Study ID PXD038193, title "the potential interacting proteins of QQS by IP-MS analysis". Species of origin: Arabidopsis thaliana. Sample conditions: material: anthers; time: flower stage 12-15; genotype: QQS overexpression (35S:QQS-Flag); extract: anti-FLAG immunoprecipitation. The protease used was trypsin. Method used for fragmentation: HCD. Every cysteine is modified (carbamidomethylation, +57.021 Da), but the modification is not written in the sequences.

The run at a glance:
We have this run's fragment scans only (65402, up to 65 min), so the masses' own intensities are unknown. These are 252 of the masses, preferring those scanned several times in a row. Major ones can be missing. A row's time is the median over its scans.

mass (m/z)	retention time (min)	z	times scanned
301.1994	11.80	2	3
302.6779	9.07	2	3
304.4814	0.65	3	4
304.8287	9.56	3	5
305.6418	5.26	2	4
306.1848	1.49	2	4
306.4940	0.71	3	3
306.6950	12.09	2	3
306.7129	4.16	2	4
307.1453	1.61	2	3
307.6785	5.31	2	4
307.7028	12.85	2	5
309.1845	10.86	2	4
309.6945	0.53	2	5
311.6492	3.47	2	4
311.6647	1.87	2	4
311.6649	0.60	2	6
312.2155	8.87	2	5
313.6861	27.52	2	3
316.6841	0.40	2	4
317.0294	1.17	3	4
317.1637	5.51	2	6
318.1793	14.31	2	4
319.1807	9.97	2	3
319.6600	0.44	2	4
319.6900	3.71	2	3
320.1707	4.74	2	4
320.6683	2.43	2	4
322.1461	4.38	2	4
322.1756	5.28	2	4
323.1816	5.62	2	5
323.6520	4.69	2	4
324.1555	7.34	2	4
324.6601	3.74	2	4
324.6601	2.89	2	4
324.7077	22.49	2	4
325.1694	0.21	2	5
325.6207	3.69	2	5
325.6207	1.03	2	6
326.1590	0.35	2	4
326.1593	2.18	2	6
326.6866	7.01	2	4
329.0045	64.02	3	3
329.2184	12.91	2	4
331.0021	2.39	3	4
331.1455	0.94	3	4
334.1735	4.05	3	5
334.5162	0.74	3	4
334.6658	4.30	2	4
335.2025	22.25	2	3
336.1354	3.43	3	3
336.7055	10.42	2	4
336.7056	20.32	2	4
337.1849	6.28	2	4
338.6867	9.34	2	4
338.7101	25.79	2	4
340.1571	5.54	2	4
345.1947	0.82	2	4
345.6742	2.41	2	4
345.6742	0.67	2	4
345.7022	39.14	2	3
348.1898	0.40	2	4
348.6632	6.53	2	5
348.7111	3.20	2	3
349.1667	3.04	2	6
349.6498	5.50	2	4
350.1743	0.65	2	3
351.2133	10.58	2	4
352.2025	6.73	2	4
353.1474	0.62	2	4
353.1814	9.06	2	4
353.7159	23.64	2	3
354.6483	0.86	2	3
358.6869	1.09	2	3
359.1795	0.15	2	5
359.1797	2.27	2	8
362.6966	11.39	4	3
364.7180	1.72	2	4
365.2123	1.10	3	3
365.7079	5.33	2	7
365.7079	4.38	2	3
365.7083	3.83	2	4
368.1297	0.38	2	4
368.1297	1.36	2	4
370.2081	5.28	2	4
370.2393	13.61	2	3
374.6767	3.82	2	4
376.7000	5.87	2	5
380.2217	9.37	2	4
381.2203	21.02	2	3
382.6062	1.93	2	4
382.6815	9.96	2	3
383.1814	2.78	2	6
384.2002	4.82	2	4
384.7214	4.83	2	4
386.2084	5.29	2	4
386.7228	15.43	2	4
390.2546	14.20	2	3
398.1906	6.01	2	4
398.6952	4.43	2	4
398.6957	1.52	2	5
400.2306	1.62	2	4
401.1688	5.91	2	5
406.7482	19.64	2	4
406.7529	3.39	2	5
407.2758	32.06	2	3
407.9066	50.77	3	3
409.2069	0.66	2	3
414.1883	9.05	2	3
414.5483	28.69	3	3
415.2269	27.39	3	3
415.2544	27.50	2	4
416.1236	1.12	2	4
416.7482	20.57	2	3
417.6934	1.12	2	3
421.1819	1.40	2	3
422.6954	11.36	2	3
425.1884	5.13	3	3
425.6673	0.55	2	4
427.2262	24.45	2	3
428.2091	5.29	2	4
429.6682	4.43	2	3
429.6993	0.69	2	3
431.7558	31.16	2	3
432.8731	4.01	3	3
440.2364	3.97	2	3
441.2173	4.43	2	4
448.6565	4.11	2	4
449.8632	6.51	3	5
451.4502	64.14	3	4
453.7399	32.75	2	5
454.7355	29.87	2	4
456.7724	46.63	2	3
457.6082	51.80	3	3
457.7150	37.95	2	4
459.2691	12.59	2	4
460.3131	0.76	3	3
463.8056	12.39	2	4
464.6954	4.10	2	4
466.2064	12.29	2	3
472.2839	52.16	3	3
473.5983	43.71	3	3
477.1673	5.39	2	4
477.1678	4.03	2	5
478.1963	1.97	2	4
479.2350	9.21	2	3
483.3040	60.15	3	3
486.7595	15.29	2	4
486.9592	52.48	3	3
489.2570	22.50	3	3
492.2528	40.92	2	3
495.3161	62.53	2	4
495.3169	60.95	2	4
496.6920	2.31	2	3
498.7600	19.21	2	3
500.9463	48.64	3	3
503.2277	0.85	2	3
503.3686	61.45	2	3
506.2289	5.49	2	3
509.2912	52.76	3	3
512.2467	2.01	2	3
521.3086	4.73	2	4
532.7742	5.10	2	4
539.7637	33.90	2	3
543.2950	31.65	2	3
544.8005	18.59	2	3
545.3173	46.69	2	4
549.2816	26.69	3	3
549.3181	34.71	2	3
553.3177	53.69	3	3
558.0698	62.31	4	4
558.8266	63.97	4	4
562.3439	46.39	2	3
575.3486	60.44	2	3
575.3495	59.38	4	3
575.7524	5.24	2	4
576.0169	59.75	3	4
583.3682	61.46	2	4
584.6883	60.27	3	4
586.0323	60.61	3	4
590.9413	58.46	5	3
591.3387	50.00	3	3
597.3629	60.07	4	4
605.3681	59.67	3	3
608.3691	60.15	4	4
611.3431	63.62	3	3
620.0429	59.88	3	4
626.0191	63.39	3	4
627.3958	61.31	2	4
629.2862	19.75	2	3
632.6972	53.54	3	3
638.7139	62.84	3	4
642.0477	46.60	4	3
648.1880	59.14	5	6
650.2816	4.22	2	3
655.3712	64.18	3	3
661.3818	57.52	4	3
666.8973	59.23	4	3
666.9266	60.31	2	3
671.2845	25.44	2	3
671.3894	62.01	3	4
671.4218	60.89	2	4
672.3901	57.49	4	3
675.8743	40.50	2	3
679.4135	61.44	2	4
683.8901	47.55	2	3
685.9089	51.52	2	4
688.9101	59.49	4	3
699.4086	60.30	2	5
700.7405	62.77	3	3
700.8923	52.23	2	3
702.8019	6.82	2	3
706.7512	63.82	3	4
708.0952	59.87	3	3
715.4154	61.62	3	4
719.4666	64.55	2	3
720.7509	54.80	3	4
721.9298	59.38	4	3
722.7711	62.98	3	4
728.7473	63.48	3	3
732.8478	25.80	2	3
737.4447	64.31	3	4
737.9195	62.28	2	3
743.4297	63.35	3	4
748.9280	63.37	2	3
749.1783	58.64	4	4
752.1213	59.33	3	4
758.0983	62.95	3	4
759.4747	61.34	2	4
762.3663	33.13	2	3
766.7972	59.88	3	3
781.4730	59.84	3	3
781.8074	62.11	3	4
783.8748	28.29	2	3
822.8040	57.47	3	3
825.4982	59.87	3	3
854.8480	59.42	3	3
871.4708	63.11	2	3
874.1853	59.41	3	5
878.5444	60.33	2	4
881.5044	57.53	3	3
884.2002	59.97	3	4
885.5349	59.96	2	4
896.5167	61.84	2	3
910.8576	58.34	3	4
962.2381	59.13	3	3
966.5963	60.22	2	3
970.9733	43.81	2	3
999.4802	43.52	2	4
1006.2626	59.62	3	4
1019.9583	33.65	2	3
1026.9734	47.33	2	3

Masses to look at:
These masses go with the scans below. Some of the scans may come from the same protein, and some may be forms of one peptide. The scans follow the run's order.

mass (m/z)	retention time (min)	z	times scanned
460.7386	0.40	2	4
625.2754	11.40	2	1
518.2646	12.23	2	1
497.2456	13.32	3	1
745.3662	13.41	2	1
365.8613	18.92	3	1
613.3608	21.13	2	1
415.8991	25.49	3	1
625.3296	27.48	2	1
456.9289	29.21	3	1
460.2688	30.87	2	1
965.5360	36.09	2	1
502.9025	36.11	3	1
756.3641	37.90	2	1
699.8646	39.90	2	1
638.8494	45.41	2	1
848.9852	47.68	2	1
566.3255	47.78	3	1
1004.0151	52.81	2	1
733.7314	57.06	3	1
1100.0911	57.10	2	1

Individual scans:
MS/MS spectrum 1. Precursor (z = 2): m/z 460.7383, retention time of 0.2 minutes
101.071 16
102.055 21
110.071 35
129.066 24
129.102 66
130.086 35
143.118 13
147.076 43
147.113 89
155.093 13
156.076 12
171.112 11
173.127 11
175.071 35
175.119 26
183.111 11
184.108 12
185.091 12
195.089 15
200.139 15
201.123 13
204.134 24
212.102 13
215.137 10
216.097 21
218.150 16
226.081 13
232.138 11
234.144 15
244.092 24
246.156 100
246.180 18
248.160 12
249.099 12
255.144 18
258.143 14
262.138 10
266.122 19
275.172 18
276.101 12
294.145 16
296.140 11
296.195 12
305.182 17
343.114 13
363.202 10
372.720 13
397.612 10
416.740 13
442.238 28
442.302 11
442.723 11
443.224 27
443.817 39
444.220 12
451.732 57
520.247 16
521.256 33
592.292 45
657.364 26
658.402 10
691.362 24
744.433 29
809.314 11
Best candidate: QTVASEGTK
Conf.: 99%
Runners-up: n/a
Matched peaks:
a(1) 101.07
imm. E 102.06
y(1)-H2O 129.10
y(1)-NH3 130.09
y(1) 147.11
b(2)-H2O 212.10
y(2) 248.16
int VAS 258.14
y(3) 305.18
precursor-H2O^2+ 451.73
y(5) 521.26
y(6) 592.29
y(7) 691.36

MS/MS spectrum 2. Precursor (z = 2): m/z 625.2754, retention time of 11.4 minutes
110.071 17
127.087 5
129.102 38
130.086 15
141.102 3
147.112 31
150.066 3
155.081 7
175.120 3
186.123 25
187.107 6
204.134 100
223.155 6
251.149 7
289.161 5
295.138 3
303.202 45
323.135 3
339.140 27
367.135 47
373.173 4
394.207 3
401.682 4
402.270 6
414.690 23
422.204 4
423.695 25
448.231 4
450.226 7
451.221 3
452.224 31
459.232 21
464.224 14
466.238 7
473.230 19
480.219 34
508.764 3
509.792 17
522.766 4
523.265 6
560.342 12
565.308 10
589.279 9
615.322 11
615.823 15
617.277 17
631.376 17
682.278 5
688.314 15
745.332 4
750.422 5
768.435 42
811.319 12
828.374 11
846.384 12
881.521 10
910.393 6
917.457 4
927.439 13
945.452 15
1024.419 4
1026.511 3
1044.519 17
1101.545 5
Best candidate: GPANVEYDDGGR
Conf.: 90%
Runners-up: n/a
Matched peaks:
a(2) 127.09
b(2) 155.08
y(1) 175.12
y(3) 289.16
b(4)-NH3 323.14
b(5)-NH3 422.20
y(6) 682.28
y(7) 811.32
y(8) 910.39

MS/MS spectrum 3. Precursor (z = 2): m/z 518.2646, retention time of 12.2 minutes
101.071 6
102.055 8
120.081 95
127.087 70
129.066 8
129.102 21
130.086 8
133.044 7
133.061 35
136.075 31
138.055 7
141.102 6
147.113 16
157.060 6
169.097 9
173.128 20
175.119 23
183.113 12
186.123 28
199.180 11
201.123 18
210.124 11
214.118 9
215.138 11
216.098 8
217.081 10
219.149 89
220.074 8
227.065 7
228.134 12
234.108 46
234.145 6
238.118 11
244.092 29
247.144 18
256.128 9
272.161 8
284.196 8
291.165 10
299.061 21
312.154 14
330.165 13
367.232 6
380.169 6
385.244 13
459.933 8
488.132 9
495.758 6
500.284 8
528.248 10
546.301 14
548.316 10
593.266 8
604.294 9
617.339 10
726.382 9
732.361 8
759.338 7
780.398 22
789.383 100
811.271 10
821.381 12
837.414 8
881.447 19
Best candidate: FVGGESAGVGR
Conf.: 90%
Runners-up: n/a
Matched peaks:
imm. E 102.06
imm. F 120.08
y(1) 175.12
int VGG 214.12
int SAG 216.10
a(2) 219.15
int AGV 228.13
int GGE 244.09
b(2) 247.14
y(6) 546.30
y(8) 732.36
y(9) 789.38

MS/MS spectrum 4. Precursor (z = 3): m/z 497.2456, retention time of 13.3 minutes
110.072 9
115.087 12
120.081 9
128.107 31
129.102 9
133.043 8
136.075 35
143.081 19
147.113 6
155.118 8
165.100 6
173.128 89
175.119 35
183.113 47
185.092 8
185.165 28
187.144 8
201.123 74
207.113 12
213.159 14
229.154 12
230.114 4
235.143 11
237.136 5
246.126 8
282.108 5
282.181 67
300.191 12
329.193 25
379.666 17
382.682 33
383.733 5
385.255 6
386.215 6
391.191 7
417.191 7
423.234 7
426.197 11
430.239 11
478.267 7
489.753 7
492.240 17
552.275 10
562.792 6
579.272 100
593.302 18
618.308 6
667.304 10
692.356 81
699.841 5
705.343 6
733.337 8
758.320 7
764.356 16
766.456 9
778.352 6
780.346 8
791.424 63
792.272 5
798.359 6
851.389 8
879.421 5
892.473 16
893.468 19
Best candidate: TVVHCGGSVYTPGR
Conf.: 99%
Runners-up: n/a
Matched peaks:
imm. H 110.07
imm. C(cam) 133.04
imm. Y 136.08
y(3)^2+ 165.10
a(2) 173.13
y(1) 175.12
b(2)-H2O 183.11
b(2) 201.12
y(4)-NH3^2+ 207.11
int VH 237.14
b(3)-H2O 282.18
b(3) 300.19
y(3) 329.19
y(4) 430.24
b(5)-H2O 579.27
y(5) 593.30
b(8)-H2O 780.35
b(8) 798.36
b(9)-H2O 879.42

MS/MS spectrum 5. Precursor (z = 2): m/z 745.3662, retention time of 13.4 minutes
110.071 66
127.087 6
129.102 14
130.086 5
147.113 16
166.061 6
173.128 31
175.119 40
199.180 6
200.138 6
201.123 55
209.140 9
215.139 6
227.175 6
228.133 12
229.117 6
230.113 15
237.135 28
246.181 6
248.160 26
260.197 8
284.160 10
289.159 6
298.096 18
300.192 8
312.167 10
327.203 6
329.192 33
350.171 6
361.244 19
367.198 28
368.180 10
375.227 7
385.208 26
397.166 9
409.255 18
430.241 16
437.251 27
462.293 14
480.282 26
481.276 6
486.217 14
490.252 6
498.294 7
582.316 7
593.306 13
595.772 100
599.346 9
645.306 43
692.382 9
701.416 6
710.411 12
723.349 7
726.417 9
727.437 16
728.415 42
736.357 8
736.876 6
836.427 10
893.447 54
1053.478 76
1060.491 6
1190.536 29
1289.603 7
The same neutral mass as scan 4, at another charge and at about the same time. The peaks in common include scan 4's b(2), b(3), y(1), y(3), y(4) and y(5).
Best candidate: TVVHCGGSVYTPGR
Conf.: 99%
Runners-up: n/a
Matched peaks:
imm. H 110.07
a(2) 173.13
y(1) 175.12
b(2) 201.12
int VH-CO 209.14
int VH 237.14
int HC 298.10
b(3) 300.19
y(3)-NH3 312.17
y(3) 329.19
int SVY 350.17
int VHC 397.17
a(4) 409.26
y(4) 430.24
b(4) 437.25
y(5) 593.31
y(11)^2+ 595.77
y(12)^2+ 645.31
precursor-H2O^2+ 736.36
y(8) 836.43
y(9) 893.45
y(10) 1053.48
b(10) 1060.49
y(11) 1190.54
y(12) 1289.60

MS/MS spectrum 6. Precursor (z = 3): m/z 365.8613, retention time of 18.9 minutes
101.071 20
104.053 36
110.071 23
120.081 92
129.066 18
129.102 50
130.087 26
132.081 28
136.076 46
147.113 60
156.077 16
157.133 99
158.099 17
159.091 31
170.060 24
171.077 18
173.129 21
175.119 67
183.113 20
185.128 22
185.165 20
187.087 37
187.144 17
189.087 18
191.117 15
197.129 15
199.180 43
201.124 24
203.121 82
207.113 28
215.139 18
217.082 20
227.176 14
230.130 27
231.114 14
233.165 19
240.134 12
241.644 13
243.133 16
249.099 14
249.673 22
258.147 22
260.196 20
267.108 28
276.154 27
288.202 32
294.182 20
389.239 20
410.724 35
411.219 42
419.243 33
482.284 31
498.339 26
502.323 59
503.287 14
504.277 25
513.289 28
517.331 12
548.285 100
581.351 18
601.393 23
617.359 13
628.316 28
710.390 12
Best candidate: AWQEVGHLR
Conf.: 85%
Runners-up: something else - 15%
Matched peaks:
imm. Q 101.07
imm. H 110.07
imm. W 159.09
y(1) 175.12
a(2) 230.13
y(4)^2+ 241.64
y(2) 288.20
y(7)-H2O^2+ 410.72
y(7)-NH3^2+ 411.22
y(4) 482.28
precursor^2+ 548.29
y(5) 581.35
y(6) 710.39

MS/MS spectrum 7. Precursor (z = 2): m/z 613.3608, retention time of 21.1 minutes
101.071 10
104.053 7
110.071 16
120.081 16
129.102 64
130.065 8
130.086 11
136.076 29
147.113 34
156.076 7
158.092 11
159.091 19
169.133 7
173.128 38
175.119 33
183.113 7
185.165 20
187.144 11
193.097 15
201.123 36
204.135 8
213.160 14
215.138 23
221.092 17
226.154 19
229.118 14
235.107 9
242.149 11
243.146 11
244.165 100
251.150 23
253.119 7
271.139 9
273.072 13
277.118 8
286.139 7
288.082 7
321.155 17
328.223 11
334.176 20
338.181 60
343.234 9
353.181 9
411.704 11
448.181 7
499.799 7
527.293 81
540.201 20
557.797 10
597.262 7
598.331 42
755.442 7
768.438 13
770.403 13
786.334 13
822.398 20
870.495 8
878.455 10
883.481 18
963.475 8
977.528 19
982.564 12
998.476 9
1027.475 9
Best candidate: AGVKDEGLIVPK
Conf.: 99%
Runners-up: n/a
Matched peaks:
a(2) 101.07
y(1)-H2O 129.10
y(1)-NH3 130.09
y(1) 147.11
y(2)-H2O 226.15
y(2) 244.17
y(3) 343.23
y(9)^2+ 499.80
b(8) 770.40
y(8) 870.50
b(9) 883.48
b(10) 982.56

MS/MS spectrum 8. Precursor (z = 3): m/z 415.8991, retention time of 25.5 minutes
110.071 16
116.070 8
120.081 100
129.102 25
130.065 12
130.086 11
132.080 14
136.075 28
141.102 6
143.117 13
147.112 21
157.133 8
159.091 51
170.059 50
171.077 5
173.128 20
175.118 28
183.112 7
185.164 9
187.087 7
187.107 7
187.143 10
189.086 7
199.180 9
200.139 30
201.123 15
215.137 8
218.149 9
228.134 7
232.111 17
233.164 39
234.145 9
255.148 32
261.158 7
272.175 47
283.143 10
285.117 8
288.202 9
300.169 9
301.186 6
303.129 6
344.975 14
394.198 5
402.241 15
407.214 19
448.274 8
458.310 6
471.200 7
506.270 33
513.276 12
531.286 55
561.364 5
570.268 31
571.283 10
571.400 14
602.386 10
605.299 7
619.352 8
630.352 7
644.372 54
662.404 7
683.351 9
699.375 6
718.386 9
Best candidate: HVSM(ox)ITITLSK
Conf.: 90%
Runners-up: n/a
Matched peaks:
imm. H 110.07
y(1)-H2O 129.10
y(1)-NH3 130.09
y(1) 147.11
y(2) 234.15
y(5)-H2O^2+ 272.18
y(4) 448.27
b(4) 471.20
y(5) 561.36
y(6) 662.40

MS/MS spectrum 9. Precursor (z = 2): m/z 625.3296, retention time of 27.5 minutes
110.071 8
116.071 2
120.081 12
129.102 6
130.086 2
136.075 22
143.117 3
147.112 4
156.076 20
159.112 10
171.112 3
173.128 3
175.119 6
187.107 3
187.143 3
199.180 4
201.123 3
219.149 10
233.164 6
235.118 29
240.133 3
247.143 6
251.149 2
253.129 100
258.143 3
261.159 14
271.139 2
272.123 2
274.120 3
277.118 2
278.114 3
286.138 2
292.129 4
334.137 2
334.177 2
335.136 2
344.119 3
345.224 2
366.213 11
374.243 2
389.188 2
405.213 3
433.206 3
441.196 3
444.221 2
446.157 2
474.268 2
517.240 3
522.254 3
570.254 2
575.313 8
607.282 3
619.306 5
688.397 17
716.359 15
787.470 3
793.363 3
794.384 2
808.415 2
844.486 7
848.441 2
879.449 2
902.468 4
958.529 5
Best candidate: AGYNGVITEAVR
Conf.: 99%
Runners-up: n/a
Matched peaks:
imm. Y 136.08
y(1) 175.12
b(3)-H2O 274.12
b(3) 292.13
y(3) 345.22
y(4) 474.27
y(5) 575.31
y(6) 688.40
y(7) 787.47
y(8) 844.49
y(9) 958.53
Probable second peptide in the scan: VFEGVPPPYDK (2+, m/z 624.32): y(1) 147.11, b(2) 247.14, b(4) 433.21, y(4) 522.25, y(5) 619.31, y(6) 716.36

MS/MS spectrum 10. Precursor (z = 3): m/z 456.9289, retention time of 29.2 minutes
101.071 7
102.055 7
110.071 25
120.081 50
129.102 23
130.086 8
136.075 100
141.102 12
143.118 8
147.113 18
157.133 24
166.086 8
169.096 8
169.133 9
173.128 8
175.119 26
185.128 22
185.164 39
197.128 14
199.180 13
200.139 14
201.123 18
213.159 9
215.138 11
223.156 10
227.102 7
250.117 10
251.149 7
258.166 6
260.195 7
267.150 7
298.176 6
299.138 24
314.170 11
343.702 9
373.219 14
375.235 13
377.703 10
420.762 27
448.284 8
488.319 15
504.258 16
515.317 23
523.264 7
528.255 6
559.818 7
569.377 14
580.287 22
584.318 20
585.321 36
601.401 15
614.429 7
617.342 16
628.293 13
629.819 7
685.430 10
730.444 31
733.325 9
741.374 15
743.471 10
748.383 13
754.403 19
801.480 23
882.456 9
Best candidate: SGKPEEILPSLAK
Conf.: 90%
Runners-up: n/a
Matched peaks:
imm. E 102.06
y(1)-H2O 129.10
y(1)-NH3 130.09
y(1) 147.11
y(2)-H2O 200.14
y(2)-NH3 201.12
y(5)^2+ 258.17
y(5) 515.32
b(6) 628.29
b(7) 741.37
Probable second peptide in the scan: LVNYQHLMPTR (3+, m/z 457.91): y(1) 175.12, b(2) 213.16, y(3) 373.22, y(4) 504.26, y(5) 617.34, y(6) 754.40, y(7) 882.46

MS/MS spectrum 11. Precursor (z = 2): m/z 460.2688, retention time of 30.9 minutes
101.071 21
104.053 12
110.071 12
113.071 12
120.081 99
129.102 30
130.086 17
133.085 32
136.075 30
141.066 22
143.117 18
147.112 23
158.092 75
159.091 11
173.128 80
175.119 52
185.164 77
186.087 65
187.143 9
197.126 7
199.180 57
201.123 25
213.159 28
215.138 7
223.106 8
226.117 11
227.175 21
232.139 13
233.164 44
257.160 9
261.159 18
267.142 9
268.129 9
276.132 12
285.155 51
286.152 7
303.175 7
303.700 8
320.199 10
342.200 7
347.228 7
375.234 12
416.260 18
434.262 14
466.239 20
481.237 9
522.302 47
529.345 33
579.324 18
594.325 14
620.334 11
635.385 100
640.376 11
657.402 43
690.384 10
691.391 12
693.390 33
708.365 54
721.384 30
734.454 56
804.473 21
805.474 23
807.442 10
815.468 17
Best candidate: NAVLFTVR
Conf.: 90%
Runners-up: n/a
Matched peaks:
imm. F 120.08
a(2) 158.09
y(1) 175.12
b(2) 186.09
a(3) 257.16
b(3)-H2O 267.14
b(3)-NH3 268.13
b(3) 285.16
y(3) 375.23
y(4) 522.30
y(5) 635.39
y(6) 734.45

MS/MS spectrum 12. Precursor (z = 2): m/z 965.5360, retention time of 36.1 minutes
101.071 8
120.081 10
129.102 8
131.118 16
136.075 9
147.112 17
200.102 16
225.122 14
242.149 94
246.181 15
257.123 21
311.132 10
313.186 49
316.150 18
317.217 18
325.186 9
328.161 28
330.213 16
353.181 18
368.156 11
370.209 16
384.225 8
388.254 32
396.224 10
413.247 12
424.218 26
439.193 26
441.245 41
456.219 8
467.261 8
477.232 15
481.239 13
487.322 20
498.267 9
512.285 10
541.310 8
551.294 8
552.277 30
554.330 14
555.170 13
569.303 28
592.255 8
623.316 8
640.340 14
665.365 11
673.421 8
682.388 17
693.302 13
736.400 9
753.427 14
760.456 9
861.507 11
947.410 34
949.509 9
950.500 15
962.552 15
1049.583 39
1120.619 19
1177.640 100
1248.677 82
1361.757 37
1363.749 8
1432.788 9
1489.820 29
Best candidate: LQAQGALAGASTTSSVVAAVK
Conf.: 99%
Runners-up: n/a
Matched peaks:
imm. Q 101.07
y(1)-H2O 129.10
y(1) 147.11
int QA 200.10
b(2)-NH3 225.12
b(2) 242.15
y(2) 246.18
int AQG 257.12
b(3) 313.19
y(3) 317.22
int QAQ 328.16
int QGAL 370.21
y(4) 388.25
a(4) 413.25
b(4)-NH3 424.22
b(4) 441.25
b(5)-NH3 481.24
y(5) 487.32
b(5) 498.27
a(6) 541.31
b(6)-H2O 551.29
b(6)-NH3 552.28
b(6) 569.30
b(7)-NH3 665.37
y(7) 673.42
b(7) 682.39
b(8)-NH3 736.40
b(8) 753.43
y(8) 760.46
y(9) 861.51
b(11)-H2O 950.50
y(10) 962.55
y(11) 1049.58
y(12) 1120.62
y(13) 1177.64
y(14) 1248.68
y(15) 1361.76
y(16) 1432.79
y(17) 1489.82

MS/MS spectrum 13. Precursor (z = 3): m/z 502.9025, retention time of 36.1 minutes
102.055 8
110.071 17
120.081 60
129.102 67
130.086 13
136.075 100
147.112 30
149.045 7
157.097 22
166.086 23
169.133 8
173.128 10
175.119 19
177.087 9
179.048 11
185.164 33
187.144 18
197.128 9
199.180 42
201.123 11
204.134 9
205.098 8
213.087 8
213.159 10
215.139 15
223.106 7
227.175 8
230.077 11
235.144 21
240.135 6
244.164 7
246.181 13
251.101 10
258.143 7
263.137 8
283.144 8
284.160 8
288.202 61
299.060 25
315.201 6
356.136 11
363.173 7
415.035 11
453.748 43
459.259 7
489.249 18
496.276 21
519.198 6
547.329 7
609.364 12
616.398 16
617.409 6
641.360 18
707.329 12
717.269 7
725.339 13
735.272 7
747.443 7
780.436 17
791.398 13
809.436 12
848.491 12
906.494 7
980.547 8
Best candidate: SMHYSEYLSYVK
Conf.: 99%
Runners-up: n/a
Matched peaks:
imm. E 102.06
imm. H 110.07
y(1)-H2O 129.10
y(1)-NH3 130.09
imm. Y 136.08
y(1) 147.11
y(2) 246.18
b(4)-H2O^2+ 251.10
b(3) 356.14
y(4) 496.28
b(4) 519.20
y(5) 609.36
b(6)-H2O 717.27
b(6) 735.27

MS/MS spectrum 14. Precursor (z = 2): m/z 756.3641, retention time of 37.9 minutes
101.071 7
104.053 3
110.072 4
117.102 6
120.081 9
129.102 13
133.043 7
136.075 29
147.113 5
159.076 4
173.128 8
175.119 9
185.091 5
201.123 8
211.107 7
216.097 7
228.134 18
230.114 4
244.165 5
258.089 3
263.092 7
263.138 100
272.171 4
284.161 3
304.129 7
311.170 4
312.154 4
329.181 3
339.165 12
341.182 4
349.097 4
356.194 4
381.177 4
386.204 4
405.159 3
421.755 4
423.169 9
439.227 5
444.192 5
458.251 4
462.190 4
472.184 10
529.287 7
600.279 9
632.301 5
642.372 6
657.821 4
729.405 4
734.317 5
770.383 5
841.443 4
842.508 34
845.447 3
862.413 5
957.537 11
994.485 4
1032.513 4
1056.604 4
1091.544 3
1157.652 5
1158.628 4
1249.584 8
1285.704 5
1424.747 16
Best candidate: GTYSAGLKPDVCPF
Conf.: 85%
Runners-up: something else - 15%
Matched peaks:
imm. F 120.08
imm. C(cam) 133.04
imm. Y 136.08
b(2) 159.08
int SAG 216.10
y(2) 263.14
b(3)-H2O 304.13
int PDV 312.15
int SAGL 329.18
int KPD 341.18
y(3)-H2O 405.16
y(3) 423.17
int PDVC 472.18
b(7)-H2O 632.30
y(6) 734.32
y(7) 862.41
y(9) 1032.51
b(12) 1249.58

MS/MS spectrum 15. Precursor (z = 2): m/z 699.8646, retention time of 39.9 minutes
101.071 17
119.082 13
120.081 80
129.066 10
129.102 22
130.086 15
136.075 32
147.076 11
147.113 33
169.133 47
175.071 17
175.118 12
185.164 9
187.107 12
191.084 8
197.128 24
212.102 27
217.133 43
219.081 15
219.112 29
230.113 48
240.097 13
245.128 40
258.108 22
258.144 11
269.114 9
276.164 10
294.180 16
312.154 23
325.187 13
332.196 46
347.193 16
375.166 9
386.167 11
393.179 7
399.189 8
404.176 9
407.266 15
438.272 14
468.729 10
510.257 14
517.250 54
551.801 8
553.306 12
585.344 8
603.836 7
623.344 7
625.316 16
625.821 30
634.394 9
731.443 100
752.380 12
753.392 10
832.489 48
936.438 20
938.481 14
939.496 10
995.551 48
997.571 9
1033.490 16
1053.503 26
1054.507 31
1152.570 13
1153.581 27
Best candidate: SSTQYTPGGLLFK
Conf.: 99%
Runners-up: n/a
Matched peaks:
imm. Q 101.07
imm. F 120.08
y(1)-H2O 129.10
y(1)-NH3 130.09
imm. Y 136.08
a(2) 147.08
y(1) 147.11
b(2) 175.07
int PGG 212.10
b(3)-H2O 258.11
y(2) 294.18
int PGGL 325.19
int TQY-H2O 375.17
b(4)-H2O 386.17
int TQY 393.18
b(4) 404.18
y(3) 407.27
int PGGLL 438.27
y(10)-H2O^2+ 553.31
y(6) 634.39
y(7) 731.44
y(8) 832.49
y(9) 995.55

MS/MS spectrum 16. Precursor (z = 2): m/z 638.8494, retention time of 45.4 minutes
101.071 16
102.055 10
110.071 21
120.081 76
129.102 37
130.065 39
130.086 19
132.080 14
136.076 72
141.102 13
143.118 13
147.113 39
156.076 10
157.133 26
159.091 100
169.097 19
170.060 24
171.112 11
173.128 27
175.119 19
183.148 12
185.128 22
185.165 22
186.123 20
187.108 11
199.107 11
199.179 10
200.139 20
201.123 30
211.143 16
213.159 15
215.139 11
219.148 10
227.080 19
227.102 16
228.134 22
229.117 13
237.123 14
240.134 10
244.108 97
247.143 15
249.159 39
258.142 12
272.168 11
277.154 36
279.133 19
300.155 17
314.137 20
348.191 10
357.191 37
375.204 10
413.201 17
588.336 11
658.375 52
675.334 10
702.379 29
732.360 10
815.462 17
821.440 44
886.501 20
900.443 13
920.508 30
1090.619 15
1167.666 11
Best candidate: WGIVYPTDVVK
Conf.: 99%
Runners-up: n/a
Matched peaks:
y(1)-H2O 129.10
y(1)-NH3 130.09
imm. Y 136.08
y(1) 147.11
imm. W 159.09
b(2) 244.11
int PTD 314.14
b(3) 357.19
int PTDV 413.20
y(6) 658.38
y(7) 821.44
y(8) 920.51
y(10) 1090.62

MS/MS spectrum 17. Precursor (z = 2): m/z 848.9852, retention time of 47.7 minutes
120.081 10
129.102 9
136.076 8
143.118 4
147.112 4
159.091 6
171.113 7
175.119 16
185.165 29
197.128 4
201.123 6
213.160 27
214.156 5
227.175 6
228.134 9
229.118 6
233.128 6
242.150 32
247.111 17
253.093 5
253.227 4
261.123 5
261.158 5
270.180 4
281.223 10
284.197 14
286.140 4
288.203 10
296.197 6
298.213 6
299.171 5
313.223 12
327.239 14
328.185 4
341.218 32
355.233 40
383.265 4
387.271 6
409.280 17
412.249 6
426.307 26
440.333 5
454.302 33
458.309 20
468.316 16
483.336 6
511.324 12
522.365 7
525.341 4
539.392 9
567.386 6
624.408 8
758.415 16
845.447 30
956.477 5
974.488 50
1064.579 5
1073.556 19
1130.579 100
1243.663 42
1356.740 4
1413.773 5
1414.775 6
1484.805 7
Best candidate: LVAGLLGVESGQDAVIR
Conf.: 99%
Runners-up: n/a
Matched peaks:
int VA-CO 143.12
int VA 171.11
y(1) 175.12
a(2) 185.17
int VE-CO 201.12
b(2) 213.16
int LL 227.18
int VAG 228.13
int VE 229.12
int AGL 242.15
int LGV 270.18
b(3) 284.20
int GVE 286.14
y(2) 288.20
a(4) 313.22
b(4) 341.22
int AGLL 355.23
int LLGV 383.27
y(3) 387.27
a(5) 426.31
b(5) 454.30
y(4) 458.31
a(6) 539.39
b(6) 567.39
b(7) 624.41
y(7) 758.42
y(8) 845.45
y(9)-H2O 956.48
y(9) 974.49
y(10) 1073.56
y(11) 1130.58
y(12) 1243.66
y(13) 1356.74
y(14) 1413.77
y(14) M+1 1414.78
y(15) 1484.81

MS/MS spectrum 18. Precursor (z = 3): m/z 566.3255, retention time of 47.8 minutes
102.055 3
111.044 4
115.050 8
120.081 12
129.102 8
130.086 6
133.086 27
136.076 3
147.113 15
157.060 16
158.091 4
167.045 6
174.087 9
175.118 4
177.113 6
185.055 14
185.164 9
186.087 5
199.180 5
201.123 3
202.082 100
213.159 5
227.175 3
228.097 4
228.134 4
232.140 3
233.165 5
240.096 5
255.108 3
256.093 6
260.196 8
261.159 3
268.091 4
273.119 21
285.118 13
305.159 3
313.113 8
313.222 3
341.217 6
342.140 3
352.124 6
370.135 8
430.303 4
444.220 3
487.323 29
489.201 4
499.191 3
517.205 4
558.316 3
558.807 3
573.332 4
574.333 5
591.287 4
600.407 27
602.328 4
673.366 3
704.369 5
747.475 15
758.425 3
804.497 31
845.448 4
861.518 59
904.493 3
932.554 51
Same neutral mass as scan 17, in a different charge state and at about the same time. Recurring here: scan 17's b(2), b(4), y(1), y(7) and y(8).
Best candidate: LVAGLLGVESGQDAVIR
Conf.: 90%
Runners-up: n/a
Matched peaks:
imm. E 102.06
y(1)-NH3 158.09
y(1) 175.12
a(2) 185.16
b(2) 213.16
a(4) 313.22
b(4) 341.22
y(5) 573.33
y(7) 758.43
y(8) 845.45

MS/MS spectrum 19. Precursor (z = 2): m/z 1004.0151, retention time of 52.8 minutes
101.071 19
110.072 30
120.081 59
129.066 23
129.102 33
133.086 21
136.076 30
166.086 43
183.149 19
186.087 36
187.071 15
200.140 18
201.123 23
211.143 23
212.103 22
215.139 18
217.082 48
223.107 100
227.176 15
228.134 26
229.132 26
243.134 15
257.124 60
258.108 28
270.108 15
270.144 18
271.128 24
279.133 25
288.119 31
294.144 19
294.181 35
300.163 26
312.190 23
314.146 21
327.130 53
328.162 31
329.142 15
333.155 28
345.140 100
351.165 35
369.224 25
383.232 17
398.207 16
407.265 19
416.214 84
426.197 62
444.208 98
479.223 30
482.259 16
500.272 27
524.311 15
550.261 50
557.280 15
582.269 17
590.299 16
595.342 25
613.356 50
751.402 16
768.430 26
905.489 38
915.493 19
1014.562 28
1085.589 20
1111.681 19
Best candidate: SEAGVPLTISQQFVAGAGAGF
Conf.: 99%
Runners-up: n/a
Matched peaks:
imm. Q 101.07
imm. F 120.08
y(1) 166.09
int GAG 186.09
b(2) 217.08
y(2) 223.11
int AGV 228.13
int AGAG 257.12
int EAG 258.11
b(3)-H2O 270.11
b(3) 288.12
y(3) 294.14
int PLT-H2O 294.18
int PLT 312.19
b(4)-H2O 327.13
y(4)-H2O 333.16
b(4) 345.14
y(4) 351.17
a(5) 416.21
b(5)-H2O 426.20
b(5) 444.21
y(6) 479.22
y(7) 550.26

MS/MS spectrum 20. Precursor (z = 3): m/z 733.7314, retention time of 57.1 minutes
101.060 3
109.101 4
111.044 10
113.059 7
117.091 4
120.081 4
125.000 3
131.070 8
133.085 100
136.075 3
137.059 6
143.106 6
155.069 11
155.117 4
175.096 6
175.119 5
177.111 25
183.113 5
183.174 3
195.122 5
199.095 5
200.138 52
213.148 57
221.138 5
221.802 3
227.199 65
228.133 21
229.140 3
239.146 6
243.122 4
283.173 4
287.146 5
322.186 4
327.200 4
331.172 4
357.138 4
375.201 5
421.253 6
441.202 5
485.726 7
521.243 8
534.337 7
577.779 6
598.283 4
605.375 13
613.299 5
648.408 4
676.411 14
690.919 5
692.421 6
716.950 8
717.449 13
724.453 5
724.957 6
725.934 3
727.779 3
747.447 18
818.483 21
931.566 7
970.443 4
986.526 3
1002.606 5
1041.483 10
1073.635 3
Best candidate: NIPGSDVAAETAAALAAAAIVFR
Conf.: 99%
Runners-up: n/a
Matched peaks:
imm. F 120.08
y(1) 175.12
a(2) 200.14
b(2) 228.13
y(2) 322.19
int AAAL 327.20
int PGSD 357.14
y(3) 421.25
y(4) 534.34
y(5) 605.38
y(6) 676.41
y(7) 747.45
y(8) 818.48
y(9) 931.57
y(21)^2+ 986.53
y(10) 1002.61
y(11) 1073.64

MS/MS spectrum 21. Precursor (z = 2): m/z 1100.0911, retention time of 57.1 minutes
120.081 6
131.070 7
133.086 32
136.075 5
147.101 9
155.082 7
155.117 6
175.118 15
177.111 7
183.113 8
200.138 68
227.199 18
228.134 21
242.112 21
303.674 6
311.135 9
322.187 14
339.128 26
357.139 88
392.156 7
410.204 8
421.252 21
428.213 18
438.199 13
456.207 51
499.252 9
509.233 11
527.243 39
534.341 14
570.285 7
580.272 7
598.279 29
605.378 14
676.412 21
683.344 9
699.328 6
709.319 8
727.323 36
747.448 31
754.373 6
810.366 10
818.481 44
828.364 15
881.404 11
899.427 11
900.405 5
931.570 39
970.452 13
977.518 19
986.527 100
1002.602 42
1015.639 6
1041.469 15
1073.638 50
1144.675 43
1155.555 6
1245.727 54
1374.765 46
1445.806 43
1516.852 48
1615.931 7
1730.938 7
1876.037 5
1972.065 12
The same neutral mass as scan 20, at another charge and at about the same time. Shared peaks include scan 20's y(5), y(6), y(7), y(8), y(9), y(10), y(11) and y(21)^2+.
Best candidate: NIPGSDVAAETAAALAAAAIVFR
Conf.: 99%
Runners-up: n/a
Matched peaks:
imm. F 120.08
int PG 155.08
y(1) 175.12
a(2) 200.14
b(2) 228.13
int PGS 242.11
y(2) 322.19
int PGSD 357.14
y(3) 421.25
int PGSDV 456.21
int PGSDVA 527.24
y(4) 534.34
y(5) 605.38
y(6) 676.41
b(7) 683.34
y(7) 747.45
b(8) 754.37
y(8) 818.48
y(9) 931.57
y(21)-H2O^2+ 977.52
y(21)^2+ 986.53
y(10) 1002.60
y(11) 1073.64
y(12) 1144.68
y(13) 1245.73
y(14) 1374.77
y(15) 1445.81
y(16) 1516.85
y(17) 1615.93
y(18) 1730.94
y(21) 1972.07

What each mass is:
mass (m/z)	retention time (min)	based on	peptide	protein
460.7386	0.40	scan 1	QTVASEGTK	BOU
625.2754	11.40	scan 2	GPANVEYDDGGR	hypothetical protein (A0A7G2DUN1)
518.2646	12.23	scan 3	FVGGESAGVGR	CRYD
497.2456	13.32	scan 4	TVVHCGGSVYTPGR	At4g02290
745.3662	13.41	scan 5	TVVHCGGSVYTPGR	At4g02290
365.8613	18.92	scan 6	AWQEVGHLR	hypothetical protein (A0A7G2E0K4)
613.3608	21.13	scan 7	AGVKDEGLIVPK	hypothetical protein (A0A7G2E0K4)
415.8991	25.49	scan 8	HVSM(ox)ITITLSK	hypothetical protein (A0A7G2DUN1)
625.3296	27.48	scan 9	AGYNGVITEAVR	At2g38710
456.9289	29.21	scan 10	SGKPEEILPSLAK	CRYD
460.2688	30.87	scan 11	NAVLFTVR	BOU
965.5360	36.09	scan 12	LQAQGALAGASTTSSVVAAVK	BOU
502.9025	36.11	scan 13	SMHYSEYLSYVK	At2g38710
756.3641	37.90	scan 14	GTYSAGLKPDVCPF	At4g02290
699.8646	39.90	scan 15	SSTQYTPGGLLFK	At4g02290
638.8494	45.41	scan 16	WGIVYPTDVVK	BOU
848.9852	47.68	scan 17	LVAGLLGVESGQDAVIR	hypothetical protein (A0A7G2E0K4)
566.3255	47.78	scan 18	LVAGLLGVESGQDAVIR	hypothetical protein (A0A7G2E0K4)
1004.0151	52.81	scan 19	SEAGVPLTISQQFVAGAGAGF	BOU
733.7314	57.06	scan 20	NIPGSDVAAETAAALAAAAIVFR	At4g02290
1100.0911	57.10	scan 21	NIPGSDVAAETAAALAAAAIVFR	At4g02290

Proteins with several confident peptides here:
- Scans 1, 11, 12, 16 and 19: 5 peptides of Mitochondrial carnitine/acylcarnitine carrier-like protein (BOU, Q93XM7). These scans cover residues 55-63, 80-87, 96-116, 132-152 and 228-238 of its 300 residues.
- Scans 2 and 8: 2 peptides of hypothetical protein (AT9943_LOCUS1748, A0A7G2DUN1). These scans cover residues 52-62 and 120-131 of its 787 residues.
- Scans 3 and 10: 2 peptides of Cryptochrome DASH, chloroplastic/mitochondrial (CRYD, Q84KJ5). These scans cover residues 164-176 and 292-302 of its 569 residues.
- Scans 4, 5, 14, 15, 20 and 21: 4 peptides of Endoglucanase 17 (At4g02290, O81416). These scans cover residues 191-213, 239-252, 345-357 and 385-398 of its 516 residues.
- Scans 6, 7, 17 and 18: 3 peptides of hypothetical protein (AT9943_LOCUS3315, A0A7G2E0K4). These scans cover residues 104-112, 192-208 and 243-254 of its 319 residues.
- Scans 9 and 13: 2 peptides of Uncharacterized protein At2g38710 (At2g38710, Q9ZVJ2). These scans cover residues 159-170 and 184-195 of its 214 residues.